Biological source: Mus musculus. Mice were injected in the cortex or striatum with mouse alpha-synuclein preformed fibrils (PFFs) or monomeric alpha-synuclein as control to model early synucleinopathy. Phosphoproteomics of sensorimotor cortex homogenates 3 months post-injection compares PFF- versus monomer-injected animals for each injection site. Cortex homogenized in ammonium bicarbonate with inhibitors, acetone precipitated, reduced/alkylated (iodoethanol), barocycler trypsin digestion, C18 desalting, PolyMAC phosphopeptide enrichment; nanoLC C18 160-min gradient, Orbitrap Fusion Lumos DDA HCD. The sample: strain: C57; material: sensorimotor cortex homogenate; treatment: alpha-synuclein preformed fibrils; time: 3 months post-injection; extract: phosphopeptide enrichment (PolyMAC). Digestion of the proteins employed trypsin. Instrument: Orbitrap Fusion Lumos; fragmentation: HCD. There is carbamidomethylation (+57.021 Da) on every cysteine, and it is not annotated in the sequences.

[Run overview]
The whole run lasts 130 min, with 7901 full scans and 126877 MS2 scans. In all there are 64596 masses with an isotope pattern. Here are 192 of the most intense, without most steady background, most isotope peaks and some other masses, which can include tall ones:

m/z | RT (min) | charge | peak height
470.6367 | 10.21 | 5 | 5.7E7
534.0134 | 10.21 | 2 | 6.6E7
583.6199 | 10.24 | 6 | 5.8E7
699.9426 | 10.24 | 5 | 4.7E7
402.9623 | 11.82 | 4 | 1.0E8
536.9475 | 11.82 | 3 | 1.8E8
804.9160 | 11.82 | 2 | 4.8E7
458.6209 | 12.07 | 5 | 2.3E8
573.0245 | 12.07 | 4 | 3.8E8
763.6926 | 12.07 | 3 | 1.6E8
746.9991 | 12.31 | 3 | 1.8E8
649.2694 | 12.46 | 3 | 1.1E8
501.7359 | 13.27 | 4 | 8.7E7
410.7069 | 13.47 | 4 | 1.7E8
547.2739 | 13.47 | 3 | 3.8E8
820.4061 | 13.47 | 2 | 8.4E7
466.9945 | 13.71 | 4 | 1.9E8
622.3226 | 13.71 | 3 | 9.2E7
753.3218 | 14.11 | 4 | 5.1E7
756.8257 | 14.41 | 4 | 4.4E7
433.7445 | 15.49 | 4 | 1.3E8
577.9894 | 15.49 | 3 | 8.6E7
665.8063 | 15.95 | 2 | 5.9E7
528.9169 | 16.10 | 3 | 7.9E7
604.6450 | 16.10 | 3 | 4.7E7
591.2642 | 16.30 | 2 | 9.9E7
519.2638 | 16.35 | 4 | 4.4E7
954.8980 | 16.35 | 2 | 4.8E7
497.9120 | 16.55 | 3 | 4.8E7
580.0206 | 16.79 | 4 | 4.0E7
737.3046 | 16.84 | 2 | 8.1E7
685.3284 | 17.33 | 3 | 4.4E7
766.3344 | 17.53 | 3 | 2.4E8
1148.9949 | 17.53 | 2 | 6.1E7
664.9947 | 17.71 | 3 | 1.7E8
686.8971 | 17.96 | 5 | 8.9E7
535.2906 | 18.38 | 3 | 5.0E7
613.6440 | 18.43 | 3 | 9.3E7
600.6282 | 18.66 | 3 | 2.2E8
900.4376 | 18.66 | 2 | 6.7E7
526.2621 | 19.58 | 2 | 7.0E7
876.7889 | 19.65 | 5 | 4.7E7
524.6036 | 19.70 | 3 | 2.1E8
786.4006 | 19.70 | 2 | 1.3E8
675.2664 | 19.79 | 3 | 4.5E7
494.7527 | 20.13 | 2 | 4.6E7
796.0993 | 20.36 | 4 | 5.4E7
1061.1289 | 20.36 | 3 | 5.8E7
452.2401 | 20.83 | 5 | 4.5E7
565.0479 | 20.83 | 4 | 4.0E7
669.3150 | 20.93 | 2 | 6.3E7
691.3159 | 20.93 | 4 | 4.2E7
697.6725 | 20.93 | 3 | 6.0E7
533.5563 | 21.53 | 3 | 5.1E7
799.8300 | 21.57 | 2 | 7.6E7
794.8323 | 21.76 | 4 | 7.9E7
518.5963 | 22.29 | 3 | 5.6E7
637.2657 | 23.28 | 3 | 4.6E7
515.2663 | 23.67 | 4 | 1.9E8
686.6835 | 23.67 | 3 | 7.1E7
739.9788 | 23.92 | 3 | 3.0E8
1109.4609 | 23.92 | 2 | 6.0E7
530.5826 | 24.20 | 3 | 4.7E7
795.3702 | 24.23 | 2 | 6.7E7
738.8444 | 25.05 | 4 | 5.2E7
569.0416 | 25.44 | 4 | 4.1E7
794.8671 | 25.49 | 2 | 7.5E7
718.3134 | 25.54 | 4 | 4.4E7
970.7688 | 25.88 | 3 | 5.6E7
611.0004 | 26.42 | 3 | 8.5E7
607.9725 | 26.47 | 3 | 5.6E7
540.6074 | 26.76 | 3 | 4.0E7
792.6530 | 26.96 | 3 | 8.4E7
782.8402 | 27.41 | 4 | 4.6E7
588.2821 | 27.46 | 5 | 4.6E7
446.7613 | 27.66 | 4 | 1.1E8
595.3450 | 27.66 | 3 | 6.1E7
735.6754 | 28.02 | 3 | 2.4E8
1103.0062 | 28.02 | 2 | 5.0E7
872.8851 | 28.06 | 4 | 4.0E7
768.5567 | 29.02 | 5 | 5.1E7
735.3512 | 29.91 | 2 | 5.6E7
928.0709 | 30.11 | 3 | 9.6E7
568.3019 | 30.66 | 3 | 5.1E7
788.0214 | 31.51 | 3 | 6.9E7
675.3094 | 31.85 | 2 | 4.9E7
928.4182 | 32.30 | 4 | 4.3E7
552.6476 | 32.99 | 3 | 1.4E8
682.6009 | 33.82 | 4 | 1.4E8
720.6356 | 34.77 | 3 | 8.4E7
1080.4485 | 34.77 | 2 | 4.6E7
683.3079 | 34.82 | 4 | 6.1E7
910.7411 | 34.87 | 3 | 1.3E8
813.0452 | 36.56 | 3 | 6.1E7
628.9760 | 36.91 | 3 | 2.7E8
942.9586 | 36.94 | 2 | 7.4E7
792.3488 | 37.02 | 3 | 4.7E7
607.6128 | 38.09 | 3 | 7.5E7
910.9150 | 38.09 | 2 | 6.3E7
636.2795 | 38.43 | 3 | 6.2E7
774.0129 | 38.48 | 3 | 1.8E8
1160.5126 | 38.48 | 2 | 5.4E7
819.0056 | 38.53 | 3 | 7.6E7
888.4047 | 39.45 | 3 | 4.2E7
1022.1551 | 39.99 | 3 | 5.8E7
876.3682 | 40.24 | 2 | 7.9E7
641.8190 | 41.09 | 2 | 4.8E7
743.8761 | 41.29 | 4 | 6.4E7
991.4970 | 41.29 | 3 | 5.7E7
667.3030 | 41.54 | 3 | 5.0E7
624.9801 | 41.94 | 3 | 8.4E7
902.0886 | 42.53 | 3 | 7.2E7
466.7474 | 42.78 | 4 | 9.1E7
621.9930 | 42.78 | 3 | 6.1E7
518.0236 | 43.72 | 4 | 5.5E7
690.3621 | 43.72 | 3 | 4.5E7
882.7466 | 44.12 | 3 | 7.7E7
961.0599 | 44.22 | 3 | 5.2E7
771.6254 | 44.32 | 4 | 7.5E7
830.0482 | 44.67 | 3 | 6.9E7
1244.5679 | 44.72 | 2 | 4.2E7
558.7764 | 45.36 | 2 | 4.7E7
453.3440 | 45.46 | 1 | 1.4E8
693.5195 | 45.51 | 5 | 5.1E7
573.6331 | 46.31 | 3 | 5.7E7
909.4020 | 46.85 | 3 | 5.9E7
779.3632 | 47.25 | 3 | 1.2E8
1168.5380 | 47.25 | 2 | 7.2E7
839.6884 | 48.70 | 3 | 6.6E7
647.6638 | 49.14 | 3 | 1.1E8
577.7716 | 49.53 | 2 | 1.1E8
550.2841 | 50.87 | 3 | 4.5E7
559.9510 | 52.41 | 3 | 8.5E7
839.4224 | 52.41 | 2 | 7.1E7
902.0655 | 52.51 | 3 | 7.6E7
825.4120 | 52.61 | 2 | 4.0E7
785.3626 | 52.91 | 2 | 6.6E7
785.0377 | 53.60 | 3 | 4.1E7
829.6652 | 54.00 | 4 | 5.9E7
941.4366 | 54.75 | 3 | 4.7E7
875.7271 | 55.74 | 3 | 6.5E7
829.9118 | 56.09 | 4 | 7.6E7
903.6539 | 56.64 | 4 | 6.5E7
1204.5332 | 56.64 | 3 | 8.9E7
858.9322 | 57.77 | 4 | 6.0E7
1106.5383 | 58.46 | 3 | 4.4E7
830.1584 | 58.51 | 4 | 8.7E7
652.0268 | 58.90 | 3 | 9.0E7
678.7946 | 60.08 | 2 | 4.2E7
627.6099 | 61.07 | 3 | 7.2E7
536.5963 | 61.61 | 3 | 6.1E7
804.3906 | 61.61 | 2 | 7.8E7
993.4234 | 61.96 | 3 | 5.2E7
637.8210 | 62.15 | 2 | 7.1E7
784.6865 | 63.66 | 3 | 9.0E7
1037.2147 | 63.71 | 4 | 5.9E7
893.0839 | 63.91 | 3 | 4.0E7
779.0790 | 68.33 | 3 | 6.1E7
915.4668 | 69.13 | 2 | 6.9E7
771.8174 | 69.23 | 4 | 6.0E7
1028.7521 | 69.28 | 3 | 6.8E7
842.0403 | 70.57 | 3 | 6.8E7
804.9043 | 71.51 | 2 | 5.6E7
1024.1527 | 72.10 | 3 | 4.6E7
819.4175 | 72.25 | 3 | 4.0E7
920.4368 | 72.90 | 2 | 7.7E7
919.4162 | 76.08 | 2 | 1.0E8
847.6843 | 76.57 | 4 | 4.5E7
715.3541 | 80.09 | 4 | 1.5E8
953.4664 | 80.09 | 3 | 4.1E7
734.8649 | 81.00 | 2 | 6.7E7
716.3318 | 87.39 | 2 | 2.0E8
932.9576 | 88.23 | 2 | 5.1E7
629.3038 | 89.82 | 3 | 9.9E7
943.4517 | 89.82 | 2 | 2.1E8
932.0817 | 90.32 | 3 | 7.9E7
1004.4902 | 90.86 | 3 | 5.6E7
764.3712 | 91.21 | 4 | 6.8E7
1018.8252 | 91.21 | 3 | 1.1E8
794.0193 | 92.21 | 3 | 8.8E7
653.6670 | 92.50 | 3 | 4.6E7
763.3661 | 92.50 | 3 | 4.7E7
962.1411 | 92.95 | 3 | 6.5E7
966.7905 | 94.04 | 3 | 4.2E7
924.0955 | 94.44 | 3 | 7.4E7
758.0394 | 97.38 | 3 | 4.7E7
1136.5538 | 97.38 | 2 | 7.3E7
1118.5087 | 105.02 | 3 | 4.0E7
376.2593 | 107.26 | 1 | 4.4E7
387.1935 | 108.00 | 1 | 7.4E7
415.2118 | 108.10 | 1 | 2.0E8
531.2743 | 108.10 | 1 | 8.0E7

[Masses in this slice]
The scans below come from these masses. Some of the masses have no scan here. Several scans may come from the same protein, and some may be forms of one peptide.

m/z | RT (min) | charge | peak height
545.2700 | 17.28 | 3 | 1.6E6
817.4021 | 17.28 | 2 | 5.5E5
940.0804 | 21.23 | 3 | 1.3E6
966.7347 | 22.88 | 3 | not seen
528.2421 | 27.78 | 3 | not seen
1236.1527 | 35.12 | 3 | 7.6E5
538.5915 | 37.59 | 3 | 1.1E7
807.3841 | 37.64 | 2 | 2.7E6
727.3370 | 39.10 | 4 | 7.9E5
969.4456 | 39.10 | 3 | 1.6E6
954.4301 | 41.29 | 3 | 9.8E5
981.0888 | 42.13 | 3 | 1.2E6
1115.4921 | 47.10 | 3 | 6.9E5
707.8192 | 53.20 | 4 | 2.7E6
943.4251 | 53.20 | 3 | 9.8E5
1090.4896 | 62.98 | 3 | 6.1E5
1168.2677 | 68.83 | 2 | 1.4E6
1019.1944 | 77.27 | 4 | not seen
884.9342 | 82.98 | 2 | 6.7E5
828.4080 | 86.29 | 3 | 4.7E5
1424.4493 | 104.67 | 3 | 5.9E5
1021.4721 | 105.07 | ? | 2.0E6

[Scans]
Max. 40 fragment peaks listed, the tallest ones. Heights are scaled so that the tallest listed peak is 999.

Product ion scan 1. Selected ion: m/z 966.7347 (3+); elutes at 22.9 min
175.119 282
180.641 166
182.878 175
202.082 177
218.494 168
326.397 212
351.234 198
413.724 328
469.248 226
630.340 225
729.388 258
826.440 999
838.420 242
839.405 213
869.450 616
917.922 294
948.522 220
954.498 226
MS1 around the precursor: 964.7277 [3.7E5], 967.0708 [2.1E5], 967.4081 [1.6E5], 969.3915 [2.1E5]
Possible peptides:
1) SNS(ph)PENRVPTQQS(ph)EDDQPPEEAKR (long shot)
2) SNS(ph)PENRVPT(ph)QQSEDDQPPEEAKR (long shot)
Fragments explained for the first candidate:
mz,ion
826.44,y7
413.72,y7(2+)
175.12,y1
729.39,y6
954.50,y8
202.08,b2

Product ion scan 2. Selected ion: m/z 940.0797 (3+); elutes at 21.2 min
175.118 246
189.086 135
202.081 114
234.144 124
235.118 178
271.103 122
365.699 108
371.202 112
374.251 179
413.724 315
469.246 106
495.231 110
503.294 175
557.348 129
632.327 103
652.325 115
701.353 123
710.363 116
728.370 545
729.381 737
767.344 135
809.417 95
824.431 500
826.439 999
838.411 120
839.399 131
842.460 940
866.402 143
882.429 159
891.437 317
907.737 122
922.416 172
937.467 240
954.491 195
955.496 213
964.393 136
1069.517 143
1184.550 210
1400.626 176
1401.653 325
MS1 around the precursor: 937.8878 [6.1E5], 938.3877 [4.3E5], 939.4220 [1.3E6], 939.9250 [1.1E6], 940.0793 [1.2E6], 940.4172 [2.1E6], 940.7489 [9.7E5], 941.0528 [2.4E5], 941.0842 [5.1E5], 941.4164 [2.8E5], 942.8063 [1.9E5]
Possible peptides:
1) SNS(ph)PENRVPTQQSEDDQPPEEAKR (near certain)
Peaks accounted for:
mz,ion
826.44,y7
729.38,y6
413.72,y7(2+)
175.12,y1
937.47,y8-17
955.50,y8 isotope
1184.55,y10
954.49,y8
374.25,y3
1400.63,y12
503.29,y4
866.40,b8-98
1069.52,y9
964.39,b8
767.34,b7-98
271.10,b3-98
652.33,int PPEEAK
202.08,b2
469.25,y8-17(2+)
632.33,y5
809.42,y7-17

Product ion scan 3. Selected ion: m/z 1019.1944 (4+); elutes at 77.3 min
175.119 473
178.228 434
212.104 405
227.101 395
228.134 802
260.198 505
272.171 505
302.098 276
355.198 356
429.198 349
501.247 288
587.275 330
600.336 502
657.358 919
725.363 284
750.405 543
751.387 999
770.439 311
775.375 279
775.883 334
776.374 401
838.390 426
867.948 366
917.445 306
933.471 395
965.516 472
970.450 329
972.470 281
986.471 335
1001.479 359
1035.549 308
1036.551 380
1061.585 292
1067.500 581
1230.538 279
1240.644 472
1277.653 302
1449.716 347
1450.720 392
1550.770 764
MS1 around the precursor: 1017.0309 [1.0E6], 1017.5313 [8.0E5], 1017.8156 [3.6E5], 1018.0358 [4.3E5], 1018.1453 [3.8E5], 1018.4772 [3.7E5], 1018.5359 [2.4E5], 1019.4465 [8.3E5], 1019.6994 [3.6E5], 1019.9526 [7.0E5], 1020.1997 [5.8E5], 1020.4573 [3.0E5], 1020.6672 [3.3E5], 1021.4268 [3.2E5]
Possible peptides:
1) AS(ph)APEKLSDGEYIS(ph)DGEEGEDAITGDTDKYLGPQDLK (long shot)
2) ASAPEKLS(ph)DGEYIS(ph)DGEEGEDAITGDTDKYLGPQDLK (long shot)
3) AS(ph)APEKLSDGEY(ph)ISDGEEGEDAITGDTDKYLGPQDLK (long shot)
4) ASAPEKLS(ph)DGEY(ph)ISDGEEGEDAITGDTDKYLGPQDLK (long shot)
Fragments explained for the first candidate:
mz,ion
657.36,y6
1550.77,y14
1067.50,b11-98
260.20,y2
600.34,y5
212.10,b3-98
1450.72,y13 isotope
867.95,y16(2+)
355.20,int PEK
429.20,int EDAI
1449.72,y13
775.88,y14(2+)
770.44,y7
1277.65,y11
1061.59,y9
725.36,y13(2+)
302.10,int DGE

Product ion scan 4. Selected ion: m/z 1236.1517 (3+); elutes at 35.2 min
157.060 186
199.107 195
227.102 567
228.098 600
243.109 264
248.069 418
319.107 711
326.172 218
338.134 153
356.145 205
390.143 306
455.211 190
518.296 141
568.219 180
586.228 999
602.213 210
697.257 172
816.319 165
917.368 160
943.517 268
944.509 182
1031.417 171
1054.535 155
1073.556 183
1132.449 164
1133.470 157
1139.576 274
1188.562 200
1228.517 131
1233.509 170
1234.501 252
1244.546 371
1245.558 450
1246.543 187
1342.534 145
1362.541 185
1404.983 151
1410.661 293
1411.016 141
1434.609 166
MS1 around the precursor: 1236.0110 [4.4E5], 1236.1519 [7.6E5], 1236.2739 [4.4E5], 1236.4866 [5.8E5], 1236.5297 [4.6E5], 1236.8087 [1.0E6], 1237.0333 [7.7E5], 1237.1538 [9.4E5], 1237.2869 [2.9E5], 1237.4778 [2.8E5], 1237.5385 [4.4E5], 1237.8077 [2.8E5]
Possible peptides:
1) SKAQKENS(ph)MEEPEEMDSQDAETTNTTEPMDHS (toss-up)
2) S(ph)KAQKENSMEEPEEMDSQDAETTNTTEPMDHS (toss-up)
Fragments explained for the first candidate:
mz,ion
586.23,y5
1245.56,b11-98 isotope
1244.55,b11-98
243.11,y2
1234.50,y11 isotope
602.21,int PEEMD
356.15,int EEP
199.11,b2-17
1362.54,y12
568.22,y5-18
697.26,y6-18
1031.42,y9
1233.51,y11
816.32,y7
1132.45,y10
917.37,y8
338.13,int EEP-18
1342.53,b11

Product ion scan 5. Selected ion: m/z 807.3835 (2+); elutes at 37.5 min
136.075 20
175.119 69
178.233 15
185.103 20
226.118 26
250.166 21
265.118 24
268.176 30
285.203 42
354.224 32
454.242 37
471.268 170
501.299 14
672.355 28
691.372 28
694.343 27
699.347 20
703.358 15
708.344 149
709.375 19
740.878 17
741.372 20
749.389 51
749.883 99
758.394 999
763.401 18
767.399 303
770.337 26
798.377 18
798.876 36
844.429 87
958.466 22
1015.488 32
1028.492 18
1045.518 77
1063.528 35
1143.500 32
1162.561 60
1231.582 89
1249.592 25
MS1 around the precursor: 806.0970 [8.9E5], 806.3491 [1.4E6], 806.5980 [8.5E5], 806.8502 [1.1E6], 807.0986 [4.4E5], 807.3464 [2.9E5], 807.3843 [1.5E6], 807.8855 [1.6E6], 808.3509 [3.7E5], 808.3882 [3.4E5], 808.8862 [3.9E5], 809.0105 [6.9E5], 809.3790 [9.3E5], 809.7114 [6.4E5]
Possible peptides:
1) KRS(ph)FGNPFEPQAR (near certain)
Peaks accounted for:
mz,ion
758.39,precursor-98(2+)
471.27,y4
1231.58,y11-98
844.43,y7
1045.52,b9-98
175.12,y1
1162.56,y10
285.20,b2
454.24,y4-17
798.88,precursor-17(2+)
354.22,b3-98
1143.50,b9
1015.49,y9
268.18,b2-17
672.36,b6-98
694.34,y12-98(2+)
226.12,int PQ
770.34,b6
958.47,y8
798.38,precursor-18(2+)
501.30,b4-98

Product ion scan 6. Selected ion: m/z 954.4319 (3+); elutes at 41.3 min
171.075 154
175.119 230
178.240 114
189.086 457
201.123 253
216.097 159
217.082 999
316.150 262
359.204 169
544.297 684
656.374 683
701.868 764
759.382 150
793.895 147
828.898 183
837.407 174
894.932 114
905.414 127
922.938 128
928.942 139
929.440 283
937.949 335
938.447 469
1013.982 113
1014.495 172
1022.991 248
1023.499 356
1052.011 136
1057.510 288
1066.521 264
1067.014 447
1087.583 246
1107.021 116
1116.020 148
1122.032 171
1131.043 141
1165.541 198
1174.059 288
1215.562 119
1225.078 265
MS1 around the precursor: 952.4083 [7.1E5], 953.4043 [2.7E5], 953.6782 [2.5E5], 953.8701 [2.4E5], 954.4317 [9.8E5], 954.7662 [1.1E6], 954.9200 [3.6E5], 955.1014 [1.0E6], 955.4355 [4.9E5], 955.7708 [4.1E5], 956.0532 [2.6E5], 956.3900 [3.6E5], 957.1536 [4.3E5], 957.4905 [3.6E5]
Possible peptides:
1) SEVTSQSGLSNSS(ph)DSLDSSTRPPSVTR (very likely)
2) SEVTSQSGLSNS(ph)SDSLDSSTRPPSVTR (long shot)
Fragments explained for the first candidate:
mz,ion
217.08,b2
701.87,y13(2+)
544.30,y10(2+)
656.37,y6
938.45,y18-98(2+) isotope
189.09,a2
1023.50,y20-98(2+) isotope
937.95,y18-98(2+)
1174.06,y23-98(2+)
1066.52,y21-98(2+)
316.15,b3
201.12,int VT
1022.99,y20-98(2+)
1087.58,y10
175.12,y1
837.41,y16-98(2+)
216.10,int SQ
759.38,y14(2+)
793.90,y15-98(2+)

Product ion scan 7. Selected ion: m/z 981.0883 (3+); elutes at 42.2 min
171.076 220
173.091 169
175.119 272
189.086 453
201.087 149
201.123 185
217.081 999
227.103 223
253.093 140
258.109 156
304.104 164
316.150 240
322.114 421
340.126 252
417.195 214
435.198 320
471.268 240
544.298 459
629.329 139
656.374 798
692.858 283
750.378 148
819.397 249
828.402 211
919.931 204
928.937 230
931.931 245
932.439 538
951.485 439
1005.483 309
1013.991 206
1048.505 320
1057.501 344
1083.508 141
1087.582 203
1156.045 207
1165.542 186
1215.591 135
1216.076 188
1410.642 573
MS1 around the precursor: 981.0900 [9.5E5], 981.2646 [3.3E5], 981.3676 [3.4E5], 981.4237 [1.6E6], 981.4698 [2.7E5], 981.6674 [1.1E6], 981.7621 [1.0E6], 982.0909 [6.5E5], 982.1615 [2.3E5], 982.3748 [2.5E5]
Possible peptides:
1) SEVTSQS(ph)GLSNSSDS(ph)LDSSTRPPSVTR (long shot)
2) SEVTS(ph)QSGLSNSSDS(ph)LDSSTRPPSVTR (long shot)
3) SEVTSQSGLS(ph)NSSDS(ph)LDSSTRPPSVTR (long shot)
4) SEVTSQSGLSNSS(ph)DS(ph)LDSSTRPPSVTR (long shot)
Fragments explained for the first candidate:
mz,ion
217.08,b2
656.37,y6
544.30,y10(2+)
189.09,a2
692.86,y13-98(2+)
175.12,y1
316.15,b3
417.20,b4
1087.58,y10
750.38,y14-98(2+)

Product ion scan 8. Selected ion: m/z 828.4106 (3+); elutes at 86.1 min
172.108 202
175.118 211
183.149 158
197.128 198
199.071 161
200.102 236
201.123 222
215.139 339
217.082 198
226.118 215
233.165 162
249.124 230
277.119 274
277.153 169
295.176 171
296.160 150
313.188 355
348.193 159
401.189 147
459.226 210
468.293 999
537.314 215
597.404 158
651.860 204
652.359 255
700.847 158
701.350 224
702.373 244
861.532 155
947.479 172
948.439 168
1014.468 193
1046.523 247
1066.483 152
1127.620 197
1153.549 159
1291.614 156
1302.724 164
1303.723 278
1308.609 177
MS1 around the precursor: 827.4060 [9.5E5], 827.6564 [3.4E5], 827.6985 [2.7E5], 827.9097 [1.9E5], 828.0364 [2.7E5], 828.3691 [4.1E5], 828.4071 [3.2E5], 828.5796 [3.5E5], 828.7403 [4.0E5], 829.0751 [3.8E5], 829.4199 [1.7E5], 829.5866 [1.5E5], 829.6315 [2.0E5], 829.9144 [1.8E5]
Possible peptides:
1) QALYLMFDTPQESPVKS(ph)PPVR (very likely)
Peaks accounted for:
mz,ion
468.29,y4
313.19,b3
652.36,y12-98(2+) isotope
1046.52,y9
702.37,b6-18
200.10,b2
701.35,y12(2+) isotope
537.31,y5-98
226.12,int PQ
175.12,y1
459.23,b4-17
651.86,y12-98(2+)
172.11,a2
197.13,int PV
217.08,int DT
1308.61,b11
295.18,b3-18
277.15,int LY
1302.72,y12-98
199.07,int DT-18
348.19,int ALY
700.85,y12(2+)
1291.61,b11-17
861.53,y8-98
1066.48,b9-17
296.16,b3-17

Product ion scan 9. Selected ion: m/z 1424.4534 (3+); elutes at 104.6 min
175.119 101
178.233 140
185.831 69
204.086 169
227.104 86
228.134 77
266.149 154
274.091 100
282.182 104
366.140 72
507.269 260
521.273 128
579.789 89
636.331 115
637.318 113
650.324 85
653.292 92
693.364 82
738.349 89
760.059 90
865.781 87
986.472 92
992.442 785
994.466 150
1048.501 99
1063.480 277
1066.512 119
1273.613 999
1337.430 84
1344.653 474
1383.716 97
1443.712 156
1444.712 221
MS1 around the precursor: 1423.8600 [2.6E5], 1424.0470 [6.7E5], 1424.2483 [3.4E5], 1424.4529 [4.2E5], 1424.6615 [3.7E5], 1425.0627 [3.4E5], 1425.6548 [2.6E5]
Possible peptides: not identified

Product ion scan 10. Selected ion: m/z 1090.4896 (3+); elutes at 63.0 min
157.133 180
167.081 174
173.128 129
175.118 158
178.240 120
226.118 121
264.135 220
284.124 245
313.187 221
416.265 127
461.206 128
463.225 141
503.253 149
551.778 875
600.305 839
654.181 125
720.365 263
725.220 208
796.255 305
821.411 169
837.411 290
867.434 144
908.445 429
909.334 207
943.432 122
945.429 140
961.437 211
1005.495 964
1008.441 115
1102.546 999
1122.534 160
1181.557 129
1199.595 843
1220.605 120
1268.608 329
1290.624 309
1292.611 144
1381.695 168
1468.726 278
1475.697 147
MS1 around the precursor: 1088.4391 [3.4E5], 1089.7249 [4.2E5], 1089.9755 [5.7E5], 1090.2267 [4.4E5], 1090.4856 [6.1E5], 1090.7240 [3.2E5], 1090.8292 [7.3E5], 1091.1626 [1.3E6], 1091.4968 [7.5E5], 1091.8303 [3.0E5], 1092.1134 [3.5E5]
Possible peptides:
1) AIQAGCSQEEDSVSLQSLS(ph)PPPSTGSLSNSR (likely)
2) AIQAGCSQEEDSVSLQS(ph)LSPPPSTGSLSNSR (long shot)
Fragments explained for the first candidate:
mz,ion
1102.55,y11
1005.50,y10
551.78,y11(2+)
1199.60,y12
600.31,y12(2+)
908.45,y9
1468.73,y15-98
720.37,y7
313.19,b3
157.13,a2
821.41,y8
1381.70,y14-98
175.12,y1
503.25,y10(2+)
463.23,y4

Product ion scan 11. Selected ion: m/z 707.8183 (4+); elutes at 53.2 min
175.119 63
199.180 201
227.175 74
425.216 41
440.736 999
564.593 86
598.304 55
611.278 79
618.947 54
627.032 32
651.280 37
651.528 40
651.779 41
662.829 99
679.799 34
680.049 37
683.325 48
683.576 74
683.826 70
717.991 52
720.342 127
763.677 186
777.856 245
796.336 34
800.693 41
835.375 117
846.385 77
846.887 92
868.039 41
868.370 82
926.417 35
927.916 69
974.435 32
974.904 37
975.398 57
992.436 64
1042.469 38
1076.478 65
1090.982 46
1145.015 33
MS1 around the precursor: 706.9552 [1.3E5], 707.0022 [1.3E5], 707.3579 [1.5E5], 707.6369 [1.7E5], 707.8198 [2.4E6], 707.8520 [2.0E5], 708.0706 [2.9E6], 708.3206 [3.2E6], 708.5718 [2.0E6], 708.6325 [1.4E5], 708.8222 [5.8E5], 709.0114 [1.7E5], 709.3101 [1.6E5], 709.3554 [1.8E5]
Possible peptides:
1) LLSQHS(ph)VEYHDDELSDLRGESYR (very likely)
2) LLS(ph)QHSVEYHDDELSDLRGESYR (long shot)
Fragments explained for the first candidate:
mz,ion
440.74,y7(2+)
777.86,y13(2+)
199.18,a2
720.34,y12(2+)
662.83,y11(2+)
846.89,y14(2+) isotope
564.59,y14(3+)
868.37,y21(3+) isotope
611.28,y5
846.39,y14(2+)
227.18,b2
683.58,precursor-98(4+) isotope
683.83,precursor-98(4+) 2nd isotope
927.92,y15(2+)
1076.48,y18-98(2+)
992.44,y16(2+)
175.12,y1
975.40,b16(2+) isotope
598.30,y10(2+)
618.95,y15(3+)
683.33,precursor-98(4+)
651.78,y21(4+) 2nd isotope
425.22,y3
868.04,y21(3+)
651.53,y21(4+) isotope
651.28,y21(4+)
974.90,b16(2+)
796.34,y19(3+)
1145.02,y19-98(2+)
974.44,b8

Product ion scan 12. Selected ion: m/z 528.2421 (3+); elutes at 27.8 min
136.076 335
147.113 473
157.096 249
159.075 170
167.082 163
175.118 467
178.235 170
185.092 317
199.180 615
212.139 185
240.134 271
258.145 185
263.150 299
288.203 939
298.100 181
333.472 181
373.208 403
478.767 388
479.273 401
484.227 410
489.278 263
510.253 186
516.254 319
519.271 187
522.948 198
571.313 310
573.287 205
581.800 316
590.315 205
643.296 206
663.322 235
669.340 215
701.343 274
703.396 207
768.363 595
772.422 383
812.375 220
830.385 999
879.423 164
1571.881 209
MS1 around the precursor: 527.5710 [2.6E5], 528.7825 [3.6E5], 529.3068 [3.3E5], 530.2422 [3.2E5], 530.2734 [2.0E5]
Possible peptides: unassigned

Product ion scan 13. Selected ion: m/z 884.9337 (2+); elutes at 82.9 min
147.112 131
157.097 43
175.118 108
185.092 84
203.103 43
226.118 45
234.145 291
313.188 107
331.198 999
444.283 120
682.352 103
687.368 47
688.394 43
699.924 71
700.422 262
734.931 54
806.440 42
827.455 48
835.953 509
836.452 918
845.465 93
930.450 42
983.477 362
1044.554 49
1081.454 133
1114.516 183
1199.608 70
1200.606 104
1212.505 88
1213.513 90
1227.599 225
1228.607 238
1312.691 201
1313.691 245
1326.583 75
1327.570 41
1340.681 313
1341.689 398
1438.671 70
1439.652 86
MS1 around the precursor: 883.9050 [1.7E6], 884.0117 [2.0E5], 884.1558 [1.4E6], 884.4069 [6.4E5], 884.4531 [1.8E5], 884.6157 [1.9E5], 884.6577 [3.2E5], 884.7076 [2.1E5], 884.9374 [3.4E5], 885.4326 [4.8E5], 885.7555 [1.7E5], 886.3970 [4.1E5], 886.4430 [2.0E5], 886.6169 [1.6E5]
Possible peptides:
1) S(ph)LDRLDSVDMLLPSK (very likely)
2) SLDRLDS(ph)VDMLLPSK (long shot)
Fragments explained for the first candidate:
mz,ion
331.20,y3
836.45,precursor-98(2+) isotope
835.95,precursor-98(2+)
1341.69,b12-98 isotope
983.48,b9-98
1340.68,b12-98
234.15,y2
1228.61,b11-98 isotope
1227.60,b11-98
1114.52,b10-98
1081.45,b9
147.11,y1
444.28,y4
313.19,y3-18
1200.61,y11-17
682.35,b6-98
1213.51,b10 isotope
1212.51,b10
185.09,int PS
1438.67,b12
687.37,y12(2+)
688.39,y6
157.10,int PS-28

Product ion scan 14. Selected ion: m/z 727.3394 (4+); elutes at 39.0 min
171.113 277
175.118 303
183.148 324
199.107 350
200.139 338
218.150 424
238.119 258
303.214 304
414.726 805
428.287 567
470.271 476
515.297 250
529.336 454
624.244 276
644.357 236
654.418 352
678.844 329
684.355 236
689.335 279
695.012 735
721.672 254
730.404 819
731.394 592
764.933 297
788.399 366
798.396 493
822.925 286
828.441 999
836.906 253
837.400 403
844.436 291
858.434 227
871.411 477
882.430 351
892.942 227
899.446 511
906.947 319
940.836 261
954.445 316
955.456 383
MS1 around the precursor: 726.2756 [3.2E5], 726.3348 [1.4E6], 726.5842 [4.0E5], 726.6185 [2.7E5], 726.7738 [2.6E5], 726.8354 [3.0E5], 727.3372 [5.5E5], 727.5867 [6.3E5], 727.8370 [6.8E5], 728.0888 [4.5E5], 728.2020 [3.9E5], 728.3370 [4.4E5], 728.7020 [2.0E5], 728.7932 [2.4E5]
Possible peptides:
1) TPEKLDNTPAS(ph)PPRS(ph)PTEPSDTPIAK (very likely)
2) TPEKLDNTPAS(ph)PPRSPT(ph)EPSDTPIAK (long shot)
Fragments explained for the first candidate:
mz,ion
828.44,y8
414.73,y8(2+)
731.39,y7
428.29,y4
899.45,b8
798.40,b7
871.41,y16-98(2+)
529.34,y5
218.15,y2
955.46,y18-98(2+)
882.43,b8-17
199.11,b2
200.14,y2-18
171.11,a2
836.91,y15(2+)
644.36,y6
684.36,b6

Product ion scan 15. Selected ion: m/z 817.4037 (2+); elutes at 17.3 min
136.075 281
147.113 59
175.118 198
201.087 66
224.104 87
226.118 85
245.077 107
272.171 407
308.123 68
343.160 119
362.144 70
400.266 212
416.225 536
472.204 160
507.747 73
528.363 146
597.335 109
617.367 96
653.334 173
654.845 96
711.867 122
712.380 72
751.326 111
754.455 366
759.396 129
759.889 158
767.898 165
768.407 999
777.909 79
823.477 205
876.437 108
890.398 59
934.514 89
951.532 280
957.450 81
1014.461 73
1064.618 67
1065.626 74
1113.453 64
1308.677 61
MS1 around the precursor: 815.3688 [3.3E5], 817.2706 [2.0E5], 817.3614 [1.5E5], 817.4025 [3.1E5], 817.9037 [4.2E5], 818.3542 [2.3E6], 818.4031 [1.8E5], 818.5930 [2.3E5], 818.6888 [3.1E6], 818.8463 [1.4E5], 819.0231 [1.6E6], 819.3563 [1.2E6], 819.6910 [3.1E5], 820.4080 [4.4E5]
Possible peptides:
1) LNDELQS(ph)PEKKPR (near certain)
Peaks accounted for:
mz,ion
768.41,precursor-98(2+)
272.17,y2
754.46,y6
951.53,y8-98
400.27,y3
823.48,y7-98
175.12,y1
472.20,b4
528.36,y4
711.87,y12-98(2+)
343.16,b3
597.34,y10-98(2+)
245.08,int DE
654.85,y11-98(2+)
1065.63,y9-98 isotope
1064.62,y9-98
1308.68,y11-98

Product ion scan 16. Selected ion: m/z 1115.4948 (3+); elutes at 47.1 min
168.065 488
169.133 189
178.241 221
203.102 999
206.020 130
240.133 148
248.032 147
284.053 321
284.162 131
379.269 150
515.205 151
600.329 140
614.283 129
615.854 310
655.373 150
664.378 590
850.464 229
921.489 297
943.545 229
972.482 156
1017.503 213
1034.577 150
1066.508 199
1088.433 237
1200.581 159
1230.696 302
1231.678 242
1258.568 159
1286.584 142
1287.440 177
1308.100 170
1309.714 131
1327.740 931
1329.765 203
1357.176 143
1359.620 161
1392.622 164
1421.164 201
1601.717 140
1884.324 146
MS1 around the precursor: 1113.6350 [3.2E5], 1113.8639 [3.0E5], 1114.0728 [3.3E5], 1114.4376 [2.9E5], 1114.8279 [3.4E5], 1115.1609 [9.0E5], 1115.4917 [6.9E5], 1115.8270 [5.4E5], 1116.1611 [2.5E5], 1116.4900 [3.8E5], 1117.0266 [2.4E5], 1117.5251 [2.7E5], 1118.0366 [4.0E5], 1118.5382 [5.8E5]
Possible peptides:
1) GSETS(ph)AVVTEEDDDDEDAAPPVIAPRPDHTK via the M+1 peak (toss-up)
2) GS(ph)ETSAVVTEEDDDDEDAAPPVIAPRPDHTK via the M+1 peak (long shot)
3) GSET(ph)SAVVTEEDDDDEDAAPPVIAPRPDHTK via the M+1 peak (long shot)
Fragments explained for the first candidate:
mz,ion
1327.74,y12
664.38,y12(2+)
615.85,y11(2+)
1230.70,y11
921.49,y8
850.46,y7
1308.10,y24-17(2+)
1258.57,y23-17(2+)
972.48,y18(2+)
515.21,b6-98
655.37,y12-18(2+)
1034.58,y9
240.13,int AAP
614.28,b7-98

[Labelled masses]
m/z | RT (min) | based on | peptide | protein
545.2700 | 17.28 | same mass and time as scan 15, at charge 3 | LNDELQS(ph)PEKKPR | Ank3
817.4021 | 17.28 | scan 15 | LNDELQS(ph)PEKKPR | Ank3
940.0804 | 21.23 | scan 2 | SNS(ph)PENRVPTQQSEDDQPPEEAKR | Ank3
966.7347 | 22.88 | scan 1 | SNS(ph)PENRVPTQQS(ph)EDDQPPEEAKR (only a guess) | Ank3, if the peptide is right
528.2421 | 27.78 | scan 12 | unlabelled | -
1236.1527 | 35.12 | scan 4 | SKAQKENS(ph)MEEPEEMDSQDAETTNTTEPMDHS (site uncertain) | Vcpip1
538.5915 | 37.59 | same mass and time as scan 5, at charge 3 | KRS(ph)FGNPFEPQAR | Camkk1
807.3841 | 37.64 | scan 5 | KRS(ph)FGNPFEPQAR | Camkk1
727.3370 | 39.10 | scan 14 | TPEKLDNTPAS(ph)PPRS(ph)PTEPSDTPIAK (site uncertain) | Tacc2
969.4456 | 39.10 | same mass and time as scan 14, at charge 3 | TPEKLDNTPAS(ph)PPRS(ph)PTEPSDTPIAK (site uncertain) | Tacc2
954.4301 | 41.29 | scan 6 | SEVTSQSGLSNSS(ph)DSLDSSTRPPSVTR (site uncertain) | Dlgap4
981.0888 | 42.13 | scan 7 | SEVTSQS(ph)GLSNSSDS(ph)LDSSTRPPSVTR (only a guess) | Dlgap4, if the peptide is right
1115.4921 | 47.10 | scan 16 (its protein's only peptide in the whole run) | GSETS(ph)AVVTEEDDDDEDAAPPVIAPRPDHTK via the M+1 peak (site uncertain) | Pak2 (rests on one peptide)
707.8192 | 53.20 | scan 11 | LLSQHS(ph)VEYHDDELSDLRGESYR (site uncertain) | Ank3
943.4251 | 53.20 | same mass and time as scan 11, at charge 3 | LLSQHS(ph)VEYHDDELSDLRGESYR (site uncertain) | Ank3
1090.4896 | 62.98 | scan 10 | AIQAGCSQEEDSVSLQSLS(ph)PPPSTGSLSNSR (site uncertain) | Dlgap4
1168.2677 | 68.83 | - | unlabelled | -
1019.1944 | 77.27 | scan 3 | AS(ph)APEKLSDGEYIS(ph)DGEEGEDAITGDTDKYLGPQDLK (site uncertain) | Ank3
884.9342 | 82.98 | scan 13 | S(ph)LDRLDSVDMLLPSK (site uncertain) | Dlgap4
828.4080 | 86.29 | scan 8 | QALYLMFDTPQESPVKS(ph)PPVR | Tacc2
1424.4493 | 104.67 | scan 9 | unlabelled | -
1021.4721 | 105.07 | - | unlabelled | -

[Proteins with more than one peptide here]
- Scans 2, 3, 11 and 15: 4 peptides of 480-kDa ankyrinG (Ank3, W6PPR4). These scans cover residues 854-890, 2430-2452, 2592-2604 and 2660-2683 of its 4332 residues. Scan 1 may belong here too.
- Scans 6, 10 and 13: 3 peptides of Disks large-associated protein 4 (Dlgap4, B1AZP2). These scans cover residues 415-429, 516-546 and 597-623 of its 992 residues. Scan 7 may belong here too.
- Scans 8 and 14: 2 peptides of Transforming acidic coiled-coil-containing protein 2 (Tacc2, Q9JJG0). These scans cover residues 500-525 and 747-767 of its 1149 residues.